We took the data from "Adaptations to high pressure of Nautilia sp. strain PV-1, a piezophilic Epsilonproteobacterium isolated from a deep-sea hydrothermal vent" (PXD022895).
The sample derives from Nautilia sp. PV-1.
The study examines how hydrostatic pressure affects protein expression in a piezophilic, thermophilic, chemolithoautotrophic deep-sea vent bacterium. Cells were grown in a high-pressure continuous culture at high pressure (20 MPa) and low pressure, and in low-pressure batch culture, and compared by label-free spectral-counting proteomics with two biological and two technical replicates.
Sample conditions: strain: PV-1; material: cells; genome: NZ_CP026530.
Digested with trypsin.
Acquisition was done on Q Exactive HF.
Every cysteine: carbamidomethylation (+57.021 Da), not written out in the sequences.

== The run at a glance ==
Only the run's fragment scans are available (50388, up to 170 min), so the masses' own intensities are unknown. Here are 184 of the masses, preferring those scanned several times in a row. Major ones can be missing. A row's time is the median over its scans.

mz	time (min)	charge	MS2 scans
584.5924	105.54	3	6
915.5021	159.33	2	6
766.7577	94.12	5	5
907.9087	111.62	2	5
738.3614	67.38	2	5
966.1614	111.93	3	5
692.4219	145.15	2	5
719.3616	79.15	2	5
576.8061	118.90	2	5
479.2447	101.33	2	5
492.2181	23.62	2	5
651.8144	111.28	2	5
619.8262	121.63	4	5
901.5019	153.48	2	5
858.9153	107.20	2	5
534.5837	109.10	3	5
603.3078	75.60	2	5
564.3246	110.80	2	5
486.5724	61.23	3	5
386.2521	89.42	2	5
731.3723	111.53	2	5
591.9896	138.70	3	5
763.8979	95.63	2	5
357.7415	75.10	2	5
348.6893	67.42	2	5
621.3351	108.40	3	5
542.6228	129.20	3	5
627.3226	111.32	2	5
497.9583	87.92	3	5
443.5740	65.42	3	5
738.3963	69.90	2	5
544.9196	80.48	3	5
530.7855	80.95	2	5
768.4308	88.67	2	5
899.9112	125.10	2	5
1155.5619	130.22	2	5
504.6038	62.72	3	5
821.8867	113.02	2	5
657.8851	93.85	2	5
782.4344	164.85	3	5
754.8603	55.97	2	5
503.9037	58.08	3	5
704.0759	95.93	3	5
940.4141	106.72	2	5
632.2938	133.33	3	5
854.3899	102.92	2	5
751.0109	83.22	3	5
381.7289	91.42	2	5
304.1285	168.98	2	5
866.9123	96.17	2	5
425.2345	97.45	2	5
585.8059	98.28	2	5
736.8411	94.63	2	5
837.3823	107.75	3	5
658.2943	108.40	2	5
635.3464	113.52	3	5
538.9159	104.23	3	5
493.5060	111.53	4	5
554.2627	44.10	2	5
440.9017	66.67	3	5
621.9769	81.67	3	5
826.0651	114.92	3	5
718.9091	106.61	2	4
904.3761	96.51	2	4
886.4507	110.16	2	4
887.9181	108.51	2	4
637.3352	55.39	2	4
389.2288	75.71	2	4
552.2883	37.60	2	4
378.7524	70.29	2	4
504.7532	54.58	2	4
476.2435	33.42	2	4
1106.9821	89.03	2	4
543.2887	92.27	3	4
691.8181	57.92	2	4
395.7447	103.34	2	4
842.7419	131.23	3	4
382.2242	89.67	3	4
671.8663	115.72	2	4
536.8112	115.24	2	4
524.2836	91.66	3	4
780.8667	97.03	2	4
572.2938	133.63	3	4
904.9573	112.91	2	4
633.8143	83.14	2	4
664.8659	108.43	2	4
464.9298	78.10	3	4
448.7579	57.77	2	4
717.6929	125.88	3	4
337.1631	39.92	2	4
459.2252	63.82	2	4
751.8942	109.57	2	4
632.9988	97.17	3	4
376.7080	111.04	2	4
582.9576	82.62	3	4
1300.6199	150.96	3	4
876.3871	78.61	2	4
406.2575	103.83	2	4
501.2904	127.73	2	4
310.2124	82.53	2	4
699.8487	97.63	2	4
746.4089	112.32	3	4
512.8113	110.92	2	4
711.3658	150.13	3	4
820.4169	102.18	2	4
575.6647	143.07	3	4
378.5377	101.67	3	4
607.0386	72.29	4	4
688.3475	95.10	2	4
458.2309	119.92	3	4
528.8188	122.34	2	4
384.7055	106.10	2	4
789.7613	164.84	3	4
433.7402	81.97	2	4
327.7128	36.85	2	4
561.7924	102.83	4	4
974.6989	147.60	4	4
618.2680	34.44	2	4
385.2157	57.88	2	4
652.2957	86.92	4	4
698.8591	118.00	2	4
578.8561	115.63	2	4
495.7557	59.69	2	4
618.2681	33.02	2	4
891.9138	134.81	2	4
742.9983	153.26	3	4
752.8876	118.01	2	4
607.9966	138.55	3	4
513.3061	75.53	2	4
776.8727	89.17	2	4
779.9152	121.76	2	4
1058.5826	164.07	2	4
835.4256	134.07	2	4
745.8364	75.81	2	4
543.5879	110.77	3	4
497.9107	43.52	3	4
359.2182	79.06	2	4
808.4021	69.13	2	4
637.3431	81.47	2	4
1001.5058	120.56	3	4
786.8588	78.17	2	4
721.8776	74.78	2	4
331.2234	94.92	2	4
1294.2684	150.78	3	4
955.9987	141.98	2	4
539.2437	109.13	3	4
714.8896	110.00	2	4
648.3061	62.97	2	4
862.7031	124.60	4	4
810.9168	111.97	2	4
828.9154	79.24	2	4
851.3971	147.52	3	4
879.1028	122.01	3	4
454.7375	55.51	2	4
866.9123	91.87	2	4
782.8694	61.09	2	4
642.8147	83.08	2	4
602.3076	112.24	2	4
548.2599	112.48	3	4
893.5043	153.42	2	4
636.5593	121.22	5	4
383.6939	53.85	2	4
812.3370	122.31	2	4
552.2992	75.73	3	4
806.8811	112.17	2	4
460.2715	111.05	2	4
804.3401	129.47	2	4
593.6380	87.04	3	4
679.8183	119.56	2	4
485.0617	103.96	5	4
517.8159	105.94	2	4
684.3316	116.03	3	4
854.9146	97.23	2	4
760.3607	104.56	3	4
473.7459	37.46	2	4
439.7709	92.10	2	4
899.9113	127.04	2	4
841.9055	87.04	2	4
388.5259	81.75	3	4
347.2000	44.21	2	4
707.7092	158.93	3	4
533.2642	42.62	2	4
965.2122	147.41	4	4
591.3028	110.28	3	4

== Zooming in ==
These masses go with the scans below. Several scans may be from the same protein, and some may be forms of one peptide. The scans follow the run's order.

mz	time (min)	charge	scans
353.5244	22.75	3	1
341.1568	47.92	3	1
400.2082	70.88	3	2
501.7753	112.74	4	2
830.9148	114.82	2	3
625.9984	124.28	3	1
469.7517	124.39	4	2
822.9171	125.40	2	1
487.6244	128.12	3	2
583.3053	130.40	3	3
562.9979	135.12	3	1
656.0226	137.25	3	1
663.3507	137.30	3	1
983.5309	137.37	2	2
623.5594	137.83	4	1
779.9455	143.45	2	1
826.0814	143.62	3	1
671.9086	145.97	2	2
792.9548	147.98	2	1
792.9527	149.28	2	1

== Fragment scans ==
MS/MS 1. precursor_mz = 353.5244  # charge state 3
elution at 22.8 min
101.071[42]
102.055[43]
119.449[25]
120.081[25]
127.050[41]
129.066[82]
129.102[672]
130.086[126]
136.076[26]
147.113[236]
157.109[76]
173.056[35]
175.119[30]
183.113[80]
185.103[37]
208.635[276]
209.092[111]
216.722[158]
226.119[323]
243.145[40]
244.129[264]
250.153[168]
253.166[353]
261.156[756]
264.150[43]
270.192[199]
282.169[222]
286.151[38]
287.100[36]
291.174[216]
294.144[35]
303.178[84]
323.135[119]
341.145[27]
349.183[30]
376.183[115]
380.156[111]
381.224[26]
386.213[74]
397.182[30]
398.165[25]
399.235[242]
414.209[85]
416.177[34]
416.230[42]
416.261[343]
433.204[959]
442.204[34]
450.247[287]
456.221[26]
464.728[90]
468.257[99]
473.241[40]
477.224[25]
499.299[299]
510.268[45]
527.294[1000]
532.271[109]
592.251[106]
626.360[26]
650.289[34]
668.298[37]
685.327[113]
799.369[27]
Assigned peaks: [(101.071, "Q immonium"), (102.055, "E immonium"), (129.102, "y1-H2O"), (130.086, "y1-NH3"), (147.113, "y1"), (173.056, "int GD"), (243.145, "y2-H2O"), (244.129, "y2-NH3"), (253.166, "b2-NH3"), (261.156, "y2"), (264.150, "b4++"), (270.192, "b2"), (286.151, "int RE"), (287.100, "int GDN"), (376.183, "y3"), (381.224, "b3-H2O"), (399.235, "b3"), (414.209, "int REQ"), (416.177, "y4-NH3"), (433.204, "y4"), (464.728, "y8-NH3++"), (473.241, "y8++"), (499.299, "a4"), (510.268, "b4-NH3"), (527.294, "b4"), (532.271, "y5"), (626.360, "b5")]
Suggested sequence: IREQVGDNK
Estimated probability: 99%

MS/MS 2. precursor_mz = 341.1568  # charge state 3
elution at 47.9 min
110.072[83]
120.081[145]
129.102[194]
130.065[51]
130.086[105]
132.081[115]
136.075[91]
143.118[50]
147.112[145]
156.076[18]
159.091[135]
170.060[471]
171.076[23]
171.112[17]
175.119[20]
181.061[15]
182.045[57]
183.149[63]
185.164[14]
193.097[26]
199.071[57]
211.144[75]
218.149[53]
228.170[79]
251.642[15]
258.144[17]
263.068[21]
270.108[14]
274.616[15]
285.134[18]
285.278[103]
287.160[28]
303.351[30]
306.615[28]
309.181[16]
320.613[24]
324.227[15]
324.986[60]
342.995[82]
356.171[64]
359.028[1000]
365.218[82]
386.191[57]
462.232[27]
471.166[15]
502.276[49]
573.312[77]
Assigned peaks: [(110.072, "H immonium"), (120.081, "F immonium"), (129.102, "y1-H2O"), (130.086, "y1-NH3"), (147.112, "y1"), (159.091, "W immonium"), (218.149, "y2"), (251.642, "y4++"), (287.160, "y5++"), (356.171, "int AHF"), (365.218, "y3"), (471.166, "int DM(+15.99)AH"), (502.276, "y4"), (573.312, "y5")]
Suggested sequence: WDM(+15.99)AHFAK
Estimated probability: 99%

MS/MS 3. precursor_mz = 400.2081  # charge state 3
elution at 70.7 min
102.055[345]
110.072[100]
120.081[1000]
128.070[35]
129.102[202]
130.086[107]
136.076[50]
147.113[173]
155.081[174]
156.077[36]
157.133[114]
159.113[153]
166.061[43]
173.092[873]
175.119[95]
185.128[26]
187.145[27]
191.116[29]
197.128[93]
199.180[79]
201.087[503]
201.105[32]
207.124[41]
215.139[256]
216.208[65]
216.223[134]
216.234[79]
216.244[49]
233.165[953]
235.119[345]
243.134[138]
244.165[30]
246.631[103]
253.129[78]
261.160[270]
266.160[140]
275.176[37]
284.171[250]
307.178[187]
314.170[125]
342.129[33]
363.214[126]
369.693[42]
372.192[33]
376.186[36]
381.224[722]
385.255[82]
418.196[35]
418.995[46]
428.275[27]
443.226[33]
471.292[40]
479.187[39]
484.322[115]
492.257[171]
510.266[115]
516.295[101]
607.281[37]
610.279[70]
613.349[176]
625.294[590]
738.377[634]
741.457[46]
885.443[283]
Assigned peaks: [(102.055, "E immonium"), (110.072, "H immonium"), (120.081, "F immonium"), (129.102, "y1-H2O"), (130.086, "y1-NH3"), (147.113, "y1"), (173.092, "a2"), (191.116, "y3++"), (201.087, "b2"), (207.124, "int PH-CO"), (215.139, "int EL-CO"), (233.165, "int LF-CO"), (235.119, "int PH"), (243.134, "int EL"), (246.631, "y4-H2O++"), (261.160, "int LF"), (266.160, "y2-H2O"), (284.171, "y2"), (314.170, "b3"), (342.129, "int DEP"), (363.214, "y3-H2O"), (369.693, "y6++"), (376.186, "int FID"), (381.224, "y3"), (443.226, "y7++"), (479.187, "int DEPH"), (492.257, "y4-H2O"), (510.266, "y4"), (607.281, "y5-H2O"), (625.294, "y5"), (738.377, "y6"), (885.443, "y7")]
Suggested sequence: AELFIDEPHK
Estimated probability: 99%

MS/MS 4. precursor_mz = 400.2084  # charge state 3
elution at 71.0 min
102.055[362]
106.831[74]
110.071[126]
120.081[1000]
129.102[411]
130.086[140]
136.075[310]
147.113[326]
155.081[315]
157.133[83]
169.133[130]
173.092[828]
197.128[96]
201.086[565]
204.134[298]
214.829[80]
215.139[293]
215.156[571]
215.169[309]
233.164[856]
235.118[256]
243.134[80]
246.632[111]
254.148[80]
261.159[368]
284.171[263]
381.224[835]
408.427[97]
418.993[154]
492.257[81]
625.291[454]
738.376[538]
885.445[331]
Same precursor as scan 3 and at about the same time. Recurring here: that scan's b2, y1, y2, y3, y5, y6 and y7.
Assigned peaks: [(102.055, "E immonium"), (110.071, "H immonium"), (120.081, "F immonium"), (129.102, "y1-H2O"), (130.086, "y1-NH3"), (147.113, "y1"), (173.092, "a2"), (201.086, "b2"), (215.139, "int EL-CO"), (233.164, "int LF-CO"), (235.118, "int PH"), (243.134, "int EL"), (246.632, "y4-H2O++"), (261.159, "int LF"), (284.171, "y2"), (381.224, "y3"), (492.257, "y4-H2O"), (625.291, "y5"), (738.376, "y6"), (885.445, "y7")]
Suggested sequence: AELFIDEPHK
Estimated probability: 99%

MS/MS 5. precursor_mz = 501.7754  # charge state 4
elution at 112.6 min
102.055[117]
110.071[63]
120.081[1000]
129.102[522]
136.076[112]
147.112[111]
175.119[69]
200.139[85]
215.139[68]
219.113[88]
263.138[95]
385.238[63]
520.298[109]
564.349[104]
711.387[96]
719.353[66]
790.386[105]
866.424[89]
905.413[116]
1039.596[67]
Assigned peaks: [(102.055, "E immonium"), (110.071, "H immonium"), (120.081, "F immonium"), (129.102, "y1-H2O"), (147.112, "y1"), (200.139, "int AK"), (520.298, "b9++"), (719.353, "y6"), (866.424, "y7"), (1039.596, "b9")]
Suggested sequence: KIIGHTFIEVFDEEAKK
Estimated probability: 90%

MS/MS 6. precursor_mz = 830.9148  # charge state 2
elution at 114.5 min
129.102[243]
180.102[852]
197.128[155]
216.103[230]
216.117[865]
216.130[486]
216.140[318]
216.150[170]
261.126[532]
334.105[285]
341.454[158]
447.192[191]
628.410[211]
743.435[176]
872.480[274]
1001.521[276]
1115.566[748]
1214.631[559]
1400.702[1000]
Assigned peaks: [(197.128, "b2-CH4SO"), (261.126, "b2"), (334.105, "int M(+15.99)GE"), (447.192, "b4"), (628.410, "y5"), (743.435, "y6"), (872.480, "y7"), (1001.521, "y8"), (1115.566, "y9"), (1214.631, "y10"), (1400.702, "y12")]
Suggested sequence: IM(+15.99)GEVNEEDLNILR
Estimated probability: 99%

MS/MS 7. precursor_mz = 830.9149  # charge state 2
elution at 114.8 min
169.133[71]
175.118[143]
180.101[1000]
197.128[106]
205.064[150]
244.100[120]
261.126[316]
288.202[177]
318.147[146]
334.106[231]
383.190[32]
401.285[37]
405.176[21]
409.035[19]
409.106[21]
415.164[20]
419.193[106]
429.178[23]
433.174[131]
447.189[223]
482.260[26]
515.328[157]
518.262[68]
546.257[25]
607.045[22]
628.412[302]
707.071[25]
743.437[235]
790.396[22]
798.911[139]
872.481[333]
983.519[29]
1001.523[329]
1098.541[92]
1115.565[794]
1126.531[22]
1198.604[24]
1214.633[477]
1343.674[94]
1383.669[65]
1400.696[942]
Same precursor as scan 6 and at about the same time. The peaks in common include that scan's b4, y5, y6, y7, y8, y9, y10 and y12.
Assigned peaks: [(175.118, "y1"), (197.128, "b2-CH4SO"), (205.064, "int M(+15.99)G"), (261.126, "b2"), (288.202, "y2"), (318.147, "b3"), (334.106, "int M(+15.99)GE"), (383.190, "b4-CH4SO"), (401.285, "y3"), (419.193, "a4"), (429.178, "b4-H2O"), (433.174, "int M(+15.99)GEV"), (447.189, "b4"), (482.260, "b5-CH4SO"), (515.328, "y4"), (518.262, "a5"), (546.257, "b5"), (628.412, "y5"), (743.437, "y6"), (798.911, "precursor-CH4SO++"), (872.481, "y7"), (983.519, "y8-H2O"), (1001.523, "y8"), (1098.541, "y9-NH3"), (1115.565, "y9"), (1214.633, "y10"), (1343.674, "y11"), (1383.669, "y12-NH3"), (1400.696, "y12")]
Suggested sequence: IM(+15.99)GEVNEEDLNILR
Estimated probability: 99%

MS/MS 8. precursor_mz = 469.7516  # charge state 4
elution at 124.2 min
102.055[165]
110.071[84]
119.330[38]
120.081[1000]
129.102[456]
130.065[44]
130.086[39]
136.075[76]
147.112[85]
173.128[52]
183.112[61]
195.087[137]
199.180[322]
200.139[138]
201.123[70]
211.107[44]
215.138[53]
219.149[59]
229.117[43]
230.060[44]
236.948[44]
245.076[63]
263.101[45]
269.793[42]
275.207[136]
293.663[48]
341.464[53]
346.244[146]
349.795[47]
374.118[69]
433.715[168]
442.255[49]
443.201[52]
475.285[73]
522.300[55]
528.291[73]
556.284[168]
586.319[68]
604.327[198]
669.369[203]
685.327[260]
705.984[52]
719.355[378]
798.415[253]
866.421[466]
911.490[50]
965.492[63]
Against scan 5, the neutral mass is about 128.10 Da lighter. Recurring here: that scan's y1, y6 and y7. Shifted by that mass: that scan's b9 to 911.490 (b8 here).
Assigned peaks: [(102.055, "E immonium"), (110.071, "H immonium"), (120.081, "F immonium"), (129.102, "y1-H2O"), (130.086, "y1-NH3"), (147.112, "y1"), (195.087, "int GH"), (199.180, "a2"), (200.139, "int AK"), (201.123, "int EV-CO"), (211.107, "int EV-H2O"), (229.117, "int EV"), (245.076, "int DE"), (263.101, "int FD"), (275.207, "y2"), (293.663, "y5-H2O++"), (346.244, "y3"), (374.118, "int DEE"), (433.715, "y7++"), (443.201, "int GHTF"), (475.285, "y4"), (522.300, "b5"), (586.319, "y5-H2O"), (604.327, "y5"), (669.369, "b6"), (719.355, "y6"), (866.421, "y7"), (911.490, "b8"), (965.492, "y8")]
Suggested sequence: IIGHTFIEVFDEEAKK
Estimated probability: 99%

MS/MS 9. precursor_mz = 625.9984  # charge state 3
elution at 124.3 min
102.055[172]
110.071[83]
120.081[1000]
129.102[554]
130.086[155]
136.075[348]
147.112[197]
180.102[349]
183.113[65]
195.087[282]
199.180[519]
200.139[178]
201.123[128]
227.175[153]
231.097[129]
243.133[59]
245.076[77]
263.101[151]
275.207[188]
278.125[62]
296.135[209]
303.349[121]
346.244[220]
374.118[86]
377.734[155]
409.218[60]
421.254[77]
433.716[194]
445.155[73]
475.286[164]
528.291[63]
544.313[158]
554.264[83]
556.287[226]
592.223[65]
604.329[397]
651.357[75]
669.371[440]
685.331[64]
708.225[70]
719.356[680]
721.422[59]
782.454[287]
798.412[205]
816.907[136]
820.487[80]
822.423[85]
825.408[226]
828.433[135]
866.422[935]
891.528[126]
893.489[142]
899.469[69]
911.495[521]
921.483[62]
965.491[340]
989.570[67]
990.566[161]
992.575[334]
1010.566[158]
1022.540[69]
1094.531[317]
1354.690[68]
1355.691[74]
The same neutral mass as scan 8, at another charge and at about the same time. The peaks in common include that scan's y2, y3, y4, y5, y6, y7, y7++ and y8.
Assigned peaks: [(102.055, "E immonium"), (110.071, "H immonium"), (120.081, "F immonium"), (129.102, "y1-H2O"), (130.086, "y1-NH3"), (147.112, "y1"), (195.087, "int GH"), (199.180, "a2"), (200.139, "int AK"), (227.175, "b2"), (243.133, "int IE"), (245.076, "int DE"), (263.101, "int FD"), (275.207, "y2"), (278.125, "int GHT-H2O"), (296.135, "int GHT"), (346.244, "y3"), (374.118, "int DEE"), (409.218, "int IGHT"), (421.254, "b4"), (433.716, "y7++"), (445.155, "int DEEA"), (475.286, "y4"), (604.329, "y5"), (651.357, "b6-H2O"), (669.371, "b6"), (719.356, "y6"), (782.454, "b7"), (825.408, "y14++"), (866.422, "y7"), (893.489, "b8-H2O"), (911.495, "b8"), (965.491, "y8"), (1010.566, "b9"), (1094.531, "y9"), (1354.690, "y11"), (1355.691, "y11 isotope")]
Suggested sequence: IIGHTFIEVFDEEAKK
Estimated probability: 99%

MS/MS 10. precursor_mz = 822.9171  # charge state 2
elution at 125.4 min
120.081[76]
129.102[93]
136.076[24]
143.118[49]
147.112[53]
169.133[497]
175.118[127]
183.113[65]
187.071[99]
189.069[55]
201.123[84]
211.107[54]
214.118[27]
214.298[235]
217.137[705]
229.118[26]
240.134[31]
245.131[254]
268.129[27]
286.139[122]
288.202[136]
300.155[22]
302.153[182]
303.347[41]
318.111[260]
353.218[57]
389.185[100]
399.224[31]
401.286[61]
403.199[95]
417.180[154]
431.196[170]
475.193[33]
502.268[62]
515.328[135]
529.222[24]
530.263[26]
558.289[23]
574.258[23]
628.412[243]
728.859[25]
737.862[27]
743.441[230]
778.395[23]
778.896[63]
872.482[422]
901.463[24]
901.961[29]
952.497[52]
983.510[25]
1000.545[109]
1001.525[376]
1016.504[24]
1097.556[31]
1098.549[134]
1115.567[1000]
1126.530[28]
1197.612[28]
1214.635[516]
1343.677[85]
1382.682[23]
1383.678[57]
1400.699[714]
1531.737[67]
Against scan 6, this peptide measures about 16.00 Da lighter. Shared peaks include scan 6's y5, y6, y7, y8, y9, y10 and y12. Moved by the same mass: that scan's b2 to 245.131, b4 to 431.196.
Assigned peaks: [(175.118, "y1"), (187.071, "int GE"), (189.069, "int MG"), (201.123, "int EV-CO"), (211.107, "int EV-H2O"), (214.118, "int VN"), (217.137, "a2"), (229.118, "int EV"), (245.131, "b2"), (268.129, "int GEV-H2O"), (286.139, "int GEV"), (288.202, "y2"), (302.153, "b3"), (318.111, "int MGE"), (401.286, "y3"), (403.199, "a4"), (417.180, "int MGEV"), (431.196, "b4"), (502.268, "a5"), (515.328, "y4"), (530.263, "b5"), (558.289, "y9++"), (628.412, "y5"), (743.441, "y6"), (872.482, "y7"), (983.510, "y8-H2O"), (1001.525, "y8"), (1097.556, "y9-H2O"), (1098.549, "y9-NH3"), (1115.567, "y9"), (1197.612, "y10-NH3"), (1214.635, "y10"), (1343.677, "y11"), (1382.682, "y12-H2O"), (1383.678, "y12-NH3"), (1400.699, "y12"), (1531.737, "y13")]
Suggested sequence: IMGEVNEEDLNILR
Estimated probability: 99%

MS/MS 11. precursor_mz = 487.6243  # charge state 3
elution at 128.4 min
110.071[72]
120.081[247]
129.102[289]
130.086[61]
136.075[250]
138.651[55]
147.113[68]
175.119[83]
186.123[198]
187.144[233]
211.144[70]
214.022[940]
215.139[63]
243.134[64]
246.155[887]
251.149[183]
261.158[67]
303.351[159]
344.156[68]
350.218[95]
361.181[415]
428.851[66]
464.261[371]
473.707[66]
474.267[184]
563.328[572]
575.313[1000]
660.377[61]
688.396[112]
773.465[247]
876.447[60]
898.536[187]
Assigned peaks: none
Suggested sequence: unidentified

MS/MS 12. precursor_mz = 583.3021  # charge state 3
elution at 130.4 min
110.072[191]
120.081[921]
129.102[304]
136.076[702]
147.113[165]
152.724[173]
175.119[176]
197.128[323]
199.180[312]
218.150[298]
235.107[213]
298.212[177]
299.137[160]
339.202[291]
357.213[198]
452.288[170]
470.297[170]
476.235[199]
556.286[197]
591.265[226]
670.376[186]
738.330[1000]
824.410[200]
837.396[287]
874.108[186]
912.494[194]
Compared with scan 9, the neutral mass is about 128.09 Da lighter. The peaks in common include that scan's y1. Shifted by that mass: that scan's y3 to 218.150 (y2 here), y5 to 476.235 (y4 here), y6 to 591.265 (y5 here), y7 to 738.330 (y6 here), y8 to 837.396 (y7 here).
Assigned peaks: [(110.072, "H immonium"), (120.081, "F immonium"), (129.102, "y1-H2O"), (147.113, "y1"), (199.180, "a2"), (218.150, "y2"), (476.235, "y4"), (591.265, "y5"), (738.330, "y6"), (837.396, "y7")]
Suggested sequence: IIGHTFIEVFDEEAK
Estimated probability: 90%

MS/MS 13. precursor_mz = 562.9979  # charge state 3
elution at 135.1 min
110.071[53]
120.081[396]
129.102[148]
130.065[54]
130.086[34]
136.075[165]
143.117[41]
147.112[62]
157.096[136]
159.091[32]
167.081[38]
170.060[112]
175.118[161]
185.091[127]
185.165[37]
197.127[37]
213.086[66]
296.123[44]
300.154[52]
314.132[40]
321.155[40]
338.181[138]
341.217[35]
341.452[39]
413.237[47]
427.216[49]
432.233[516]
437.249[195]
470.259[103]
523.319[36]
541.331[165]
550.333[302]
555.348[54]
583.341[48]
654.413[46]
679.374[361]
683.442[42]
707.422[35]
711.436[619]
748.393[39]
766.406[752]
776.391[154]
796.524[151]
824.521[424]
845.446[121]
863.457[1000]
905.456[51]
Assigned peaks: [(136.075, "Y immonium"), (157.096, "int PS-CO"), (167.081, "int PS-H2O"), (175.118, "y1"), (185.091, "int PS"), (296.123, "int PSE-H2O"), (300.154, "int GIE"), (314.132, "int PSE"), (321.155, "y2-NH3"), (338.181, "y2"), (413.237, "int LGIE"), (427.216, "int LPSE"), (432.233, "y7++"), (437.249, "y3"), (523.319, "b5-H2O"), (541.331, "b5"), (550.333, "y4"), (654.413, "b6"), (679.374, "y5"), (683.442, "a7"), (711.436, "b7"), (748.393, "y6-H2O"), (766.406, "y6"), (796.524, "a8"), (824.521, "b8"), (845.446, "y7-H2O"), (863.457, "y7")]
Suggested sequence: KLGIELGLPSELVYR
Estimated probability: 99%

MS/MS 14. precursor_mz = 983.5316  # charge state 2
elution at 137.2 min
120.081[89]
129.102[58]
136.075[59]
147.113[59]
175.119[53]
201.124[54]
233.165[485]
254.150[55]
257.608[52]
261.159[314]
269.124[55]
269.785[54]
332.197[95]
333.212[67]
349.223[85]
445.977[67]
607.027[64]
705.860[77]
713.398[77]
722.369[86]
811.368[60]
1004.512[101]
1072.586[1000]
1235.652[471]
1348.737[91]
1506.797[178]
Assigned peaks: [(120.081, "F immonium"), (129.102, "y1-H2O"), (136.075, "Y immonium"), (147.113, "y1"), (233.165, "a2"), (261.159, "b2"), (332.197, "b3"), (333.212, "y3"), (713.398, "b7-H2O"), (1072.586, "y10"), (1235.652, "y11"), (1348.737, "y12"), (1506.797, "y14")]
Suggested sequence: FLAQGTLYPDVIESVSVK
Estimated probability: 90%

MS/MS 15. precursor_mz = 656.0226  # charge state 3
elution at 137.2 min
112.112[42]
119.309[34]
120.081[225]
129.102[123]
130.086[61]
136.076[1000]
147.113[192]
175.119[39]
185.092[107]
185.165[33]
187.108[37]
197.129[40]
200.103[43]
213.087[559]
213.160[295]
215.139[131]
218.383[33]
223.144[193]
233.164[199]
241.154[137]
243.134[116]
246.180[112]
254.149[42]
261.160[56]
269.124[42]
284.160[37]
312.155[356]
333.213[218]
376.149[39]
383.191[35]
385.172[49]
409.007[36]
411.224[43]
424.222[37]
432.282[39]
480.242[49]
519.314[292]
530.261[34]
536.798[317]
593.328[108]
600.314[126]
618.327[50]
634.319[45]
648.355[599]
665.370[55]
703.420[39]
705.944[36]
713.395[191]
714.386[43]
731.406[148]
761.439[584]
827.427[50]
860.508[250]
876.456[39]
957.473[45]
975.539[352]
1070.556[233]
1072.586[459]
The same neutral mass as scan 14, in a different charge state and at about the same time. Shared peaks include that scan's b2, y1, y3 and y10.
Assigned peaks: [(120.081, "F immonium"), (129.102, "y1-H2O"), (130.086, "y1-NH3"), (136.076, "Y immonium"), (147.113, "y1"), (185.092, "int PD-CO"), (185.165, "int VI-CO"), (187.108, "int SV"), (197.129, "int TL-H2O"), (200.103, "int AQ"), (213.087, "int PD"), (213.160, "int VI"), (215.139, "int TL"), (233.164, "a2"), (243.134, "int IE"), (246.180, "y2"), (261.160, "b2"), (312.155, "int PDV"), (333.213, "y3"), (376.149, "int YPD"), (432.282, "y4"), (519.314, "y5"), (536.798, "y10++"), (600.314, "b6-H2O"), (618.327, "b6"), (648.355, "y6"), (713.395, "b7-H2O"), (714.386, "b7-NH3"), (731.406, "b7"), (761.439, "y7"), (860.508, "y8"), (876.456, "b8-H2O"), (975.539, "y9"), (1072.586, "y10")]
Suggested sequence: FLAQGTLYPDVIESVSVK
Estimated probability: 99%

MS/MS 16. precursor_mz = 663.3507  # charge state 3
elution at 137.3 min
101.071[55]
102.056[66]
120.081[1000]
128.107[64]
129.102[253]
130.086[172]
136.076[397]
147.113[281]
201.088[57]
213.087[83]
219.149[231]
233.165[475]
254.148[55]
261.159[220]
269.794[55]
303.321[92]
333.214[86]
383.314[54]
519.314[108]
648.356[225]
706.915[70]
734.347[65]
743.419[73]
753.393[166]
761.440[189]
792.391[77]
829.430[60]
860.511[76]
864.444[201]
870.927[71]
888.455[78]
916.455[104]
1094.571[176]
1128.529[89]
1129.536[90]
Assigned peaks: [(101.071, "Q immonium"), (102.056, "E immonium"), (120.081, "F immonium"), (129.102, "y1-H2O"), (130.086, "y1-NH3"), (136.076, "Y immonium"), (147.113, "y1"), (233.165, "a2"), (261.159, "b2"), (333.214, "y3"), (519.314, "y5"), (648.356, "y6"), (761.440, "y7"), (860.511, "y8"), (864.444, "y16++"), (1094.571, "y10"), (1128.529, "b10"), (1129.536, "b10 isotope")]
Suggested sequence: FLAQGTLYPDVIESVSVK with a sodium ion in place of a proton (+21.982 Da) (unlocalised)
Estimated probability: 40%

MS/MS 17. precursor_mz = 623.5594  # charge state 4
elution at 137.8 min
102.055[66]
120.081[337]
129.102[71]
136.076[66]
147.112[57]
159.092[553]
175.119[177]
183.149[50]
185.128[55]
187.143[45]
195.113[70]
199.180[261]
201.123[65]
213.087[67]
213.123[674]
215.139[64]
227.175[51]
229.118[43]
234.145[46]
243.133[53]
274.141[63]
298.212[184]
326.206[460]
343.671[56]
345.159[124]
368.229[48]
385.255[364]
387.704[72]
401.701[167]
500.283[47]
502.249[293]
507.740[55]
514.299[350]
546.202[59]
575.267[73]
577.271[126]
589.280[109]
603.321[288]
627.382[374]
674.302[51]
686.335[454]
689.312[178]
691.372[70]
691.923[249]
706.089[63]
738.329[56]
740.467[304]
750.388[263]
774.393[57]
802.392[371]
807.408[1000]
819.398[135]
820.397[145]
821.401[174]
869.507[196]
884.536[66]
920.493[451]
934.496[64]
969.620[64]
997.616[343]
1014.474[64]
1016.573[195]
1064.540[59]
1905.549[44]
Assigned peaks: [(102.055, "E immonium"), (120.081, "F immonium"), (159.092, "W immonium"), (175.119, "y1"), (345.159, "b7++"), (368.229, "y3-NH3"), (385.255, "y3"), (401.701, "b8++"), (500.283, "y8-NH3++"), (507.740, "b10++"), (514.299, "y4"), (546.202, "int PDWM(+15.99)"), (575.267, "b5"), (627.382, "y5"), (674.302, "b12++"), (689.312, "b7"), (738.329, "b13++"), (740.467, "y6"), (802.392, "b8"), (869.507, "y7"), (1014.474, "b10"), (1016.573, "y8")]
Suggested sequence: SHHNVGGLPDWM(+15.99)QFELIEPLR
Estimated probability: 99%
Probable co-eluting peptide: VGLFRPITLWPSPEEK [z=3] - y1 147.112, y4 502.249, y5 589.280, y6 686.335, b8 884.536, b9 997.616

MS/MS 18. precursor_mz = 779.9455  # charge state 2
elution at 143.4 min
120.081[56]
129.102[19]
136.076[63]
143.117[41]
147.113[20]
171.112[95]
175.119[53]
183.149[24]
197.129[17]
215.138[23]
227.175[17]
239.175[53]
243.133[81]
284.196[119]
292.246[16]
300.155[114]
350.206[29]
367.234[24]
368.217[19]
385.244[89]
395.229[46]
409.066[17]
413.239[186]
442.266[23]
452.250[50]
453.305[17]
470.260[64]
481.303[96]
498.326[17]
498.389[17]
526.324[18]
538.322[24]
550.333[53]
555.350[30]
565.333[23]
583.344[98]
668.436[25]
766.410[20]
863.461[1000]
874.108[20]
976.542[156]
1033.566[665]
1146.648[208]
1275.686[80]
Compared with scan 13, the neutral mass is about 128.10 Da lighter. Shared peaks include scan 13's y1, y4, y6 and y7. Shifted by that mass: scan 13's b5 to 413.239 (b4 here), b6 to 526.324 (b5 here), b7 to 583.344 (b6 here).
Assigned peaks: [(136.076, "Y immonium"), (143.117, "a2"), (171.112, "b2"), (175.119, "y1"), (215.138, "int IE-CO"), (243.133, "int IE"), (284.196, "b3"), (300.155, "int GIE"), (385.244, "a4"), (395.229, "b4-H2O"), (413.239, "b4"), (498.326, "a5"), (526.324, "b5"), (550.333, "y4"), (555.350, "a6"), (565.333, "b6-H2O"), (583.344, "b6"), (766.410, "y6"), (863.461, "y7"), (976.542, "y8"), (1033.566, "y9"), (1146.648, "y10"), (1275.686, "y11")]
Suggested sequence: LGIELGLPSELVYR
Estimated probability: 99%

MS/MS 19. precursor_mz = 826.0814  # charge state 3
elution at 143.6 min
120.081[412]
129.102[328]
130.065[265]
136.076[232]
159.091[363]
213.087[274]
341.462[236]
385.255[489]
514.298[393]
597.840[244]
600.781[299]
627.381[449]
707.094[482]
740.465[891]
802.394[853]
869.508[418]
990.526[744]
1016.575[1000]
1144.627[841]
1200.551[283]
Assigned peaks: [(120.081, "F immonium"), (159.091, "W immonium"), (213.087, "int PD"), (385.255, "y3"), (514.298, "y4"), (600.781, "b11++"), (627.381, "y5"), (740.465, "y6"), (802.394, "b8"), (869.508, "y7"), (1016.575, "y8"), (1144.627, "y9"), (1200.551, "b11")]
Suggested sequence: SHHNVGGLPDWMQFELIEPLR with an M+1 precursor
Estimated probability: 90%

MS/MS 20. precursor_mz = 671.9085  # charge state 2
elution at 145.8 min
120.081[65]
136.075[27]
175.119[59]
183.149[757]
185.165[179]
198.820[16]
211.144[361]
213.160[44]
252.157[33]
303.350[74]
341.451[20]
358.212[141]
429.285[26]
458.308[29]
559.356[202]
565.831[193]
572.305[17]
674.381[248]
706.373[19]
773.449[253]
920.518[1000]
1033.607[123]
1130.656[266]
Assigned peaks: [(120.081, "F immonium"), (175.119, "y1"), (183.149, "int PI-CO"), (185.165, "a2"), (211.144, "int PI"), (213.160, "b2"), (358.212, "int PIF"), (458.308, "y4"), (559.356, "y5"), (565.831, "y10++"), (572.305, "int PIFVD"), (674.381, "y6"), (773.449, "y7"), (920.518, "y8"), (1033.607, "y9"), (1130.656, "y10")]
Suggested sequence: LVPIFVDTGLLR
Estimated probability: 99%

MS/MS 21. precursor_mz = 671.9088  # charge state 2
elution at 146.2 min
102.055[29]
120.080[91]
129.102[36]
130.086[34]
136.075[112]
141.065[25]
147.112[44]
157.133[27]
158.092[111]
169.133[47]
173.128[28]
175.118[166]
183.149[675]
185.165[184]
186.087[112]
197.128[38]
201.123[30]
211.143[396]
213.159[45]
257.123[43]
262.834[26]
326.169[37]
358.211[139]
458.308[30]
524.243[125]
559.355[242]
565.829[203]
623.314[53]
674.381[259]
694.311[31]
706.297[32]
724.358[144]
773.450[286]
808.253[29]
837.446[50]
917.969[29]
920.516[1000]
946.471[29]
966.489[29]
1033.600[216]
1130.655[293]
The same precursor as scan 20 and at about the same time. Shared peaks include that scan's y4, y5, y6, y7, y8, y9, y10 and y10++.
Assigned peaks: [(120.080, "F immonium"), (158.092, "y1-NH3"), (169.133, "int VP-CO"), (175.118, "y1"), (183.149, "int PI-CO"), (185.165, "a2"), (197.128, "int VP"), (211.143, "int PI"), (213.159, "b2"), (358.211, "int PIF"), (458.308, "y4"), (559.355, "y5"), (565.829, "y10++"), (674.381, "y6"), (773.450, "y7"), (920.516, "y8"), (1033.600, "y9"), (1130.655, "y10")]
Suggested sequence: LVPIFVDTGLLR
Estimated probability: 99%

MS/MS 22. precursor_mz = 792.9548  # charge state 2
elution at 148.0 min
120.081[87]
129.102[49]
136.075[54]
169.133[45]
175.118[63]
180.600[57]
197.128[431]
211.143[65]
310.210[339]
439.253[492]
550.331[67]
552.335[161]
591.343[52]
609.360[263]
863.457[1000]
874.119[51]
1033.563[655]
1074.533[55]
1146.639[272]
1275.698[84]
Relative to scan 18, this peptide measures about 26.02 Da heavier. Shared peaks include scan 18's y1, y4, y7, y9, y10 and y11. Moved by the same mass: that scan's b2 to 197.128, b3 to 310.210, b4 to 439.253, b5 to 552.335, b6 to 609.360.
Assigned peaks: [(136.075, "Y immonium"), (169.133, "a2"), (175.118, "y1"), (197.128, "b2"), (211.143, "int LP"), (310.210, "b3"), (439.253, "b4"), (550.331, "y4"), (552.335, "b5"), (591.343, "b6-H2O"), (609.360, "b6"), (863.457, "y7"), (1033.563, "y9"), (1146.639, "y10"), (1275.698, "y11")]
Suggested sequence: (+26.02)-LGIELGLPSELVYR
Estimated probability: 90%

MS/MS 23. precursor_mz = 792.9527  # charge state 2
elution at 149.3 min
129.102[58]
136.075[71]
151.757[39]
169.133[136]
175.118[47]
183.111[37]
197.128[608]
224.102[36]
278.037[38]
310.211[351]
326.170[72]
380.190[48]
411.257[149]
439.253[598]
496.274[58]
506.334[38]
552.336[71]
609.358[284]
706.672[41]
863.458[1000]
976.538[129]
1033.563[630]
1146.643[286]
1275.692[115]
Same precursor as scan 22. Shared peaks include that scan's b4, b5, b6, y1, y7, y9, y10 and y11.
Assigned peaks: [(136.075, "Y immonium"), (169.133, "a2"), (175.118, "y1"), (197.128, "b2"), (310.211, "b3"), (411.257, "a4"), (439.253, "b4"), (552.336, "b5"), (609.358, "b6"), (863.458, "y7"), (976.538, "y8"), (1033.563, "y9"), (1146.643, "y10"), (1275.692, "y11")]
Suggested sequence: (+26.02)-LGIELGLPSELVYR
Estimated probability: 90%

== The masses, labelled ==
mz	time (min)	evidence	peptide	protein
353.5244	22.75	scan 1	IREQVGDNK	guaA
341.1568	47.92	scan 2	WDM(+15.99)AHFAK	guaA
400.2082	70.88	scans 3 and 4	AELFIDEPHK	guaA
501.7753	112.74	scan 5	KIIGHTFIEVFDEEAKK	guaA
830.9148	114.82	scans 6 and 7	IM(+15.99)GEVNEEDLNILR	guaA
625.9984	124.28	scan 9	IIGHTFIEVFDEEAKK	guaA
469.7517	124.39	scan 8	IIGHTFIEVFDEEAKK	guaA
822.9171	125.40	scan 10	IMGEVNEEDLNILR	guaA
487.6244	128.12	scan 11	not assigned	-
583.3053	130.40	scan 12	IIGHTFIEVFDEEAK	guaA
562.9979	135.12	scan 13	KLGIELGLPSELVYR	guaA
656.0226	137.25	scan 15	FLAQGTLYPDVIESVSVK	guaA
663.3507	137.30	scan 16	FLAQGTLYPDVIESVSVK with a sodium ion in place of a proton (+21.982 Da) (unlocalised) (only a guess)	guaA, if the peptide is right
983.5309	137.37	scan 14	FLAQGTLYPDVIESVSVK	guaA
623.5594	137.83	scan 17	SHHNVGGLPDWM(+15.99)QFELIEPLR	guaA
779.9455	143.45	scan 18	LGIELGLPSELVYR	guaA
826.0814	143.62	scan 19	SHHNVGGLPDWMQFELIEPLR with an M+1 precursor	guaA
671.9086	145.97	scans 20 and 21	LVPIFVDTGLLR	guaA
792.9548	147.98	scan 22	(+26.02)-LGIELGLPSELVYR	guaA
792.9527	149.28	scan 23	(+26.02)-LGIELGLPSELVYR	guaA

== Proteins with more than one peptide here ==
- Scans 1, 2, 3, 4, 5, 6, 7, 8, 9, 10, 12, 13, 14, 15, 17, 18, 19, 20, 21, 22 and 23: 12 peptides of GMP synthase [glutamine-hydrolyzing] (guaA, B9L9S5, Nautilia profundicola). These scans cover residues 106-115, 195-202, 208-216, 242-253, 296-312, 318-335, 343-363, 372-386 and 398-411 of its 511 residues. Scan 16 may belong here too.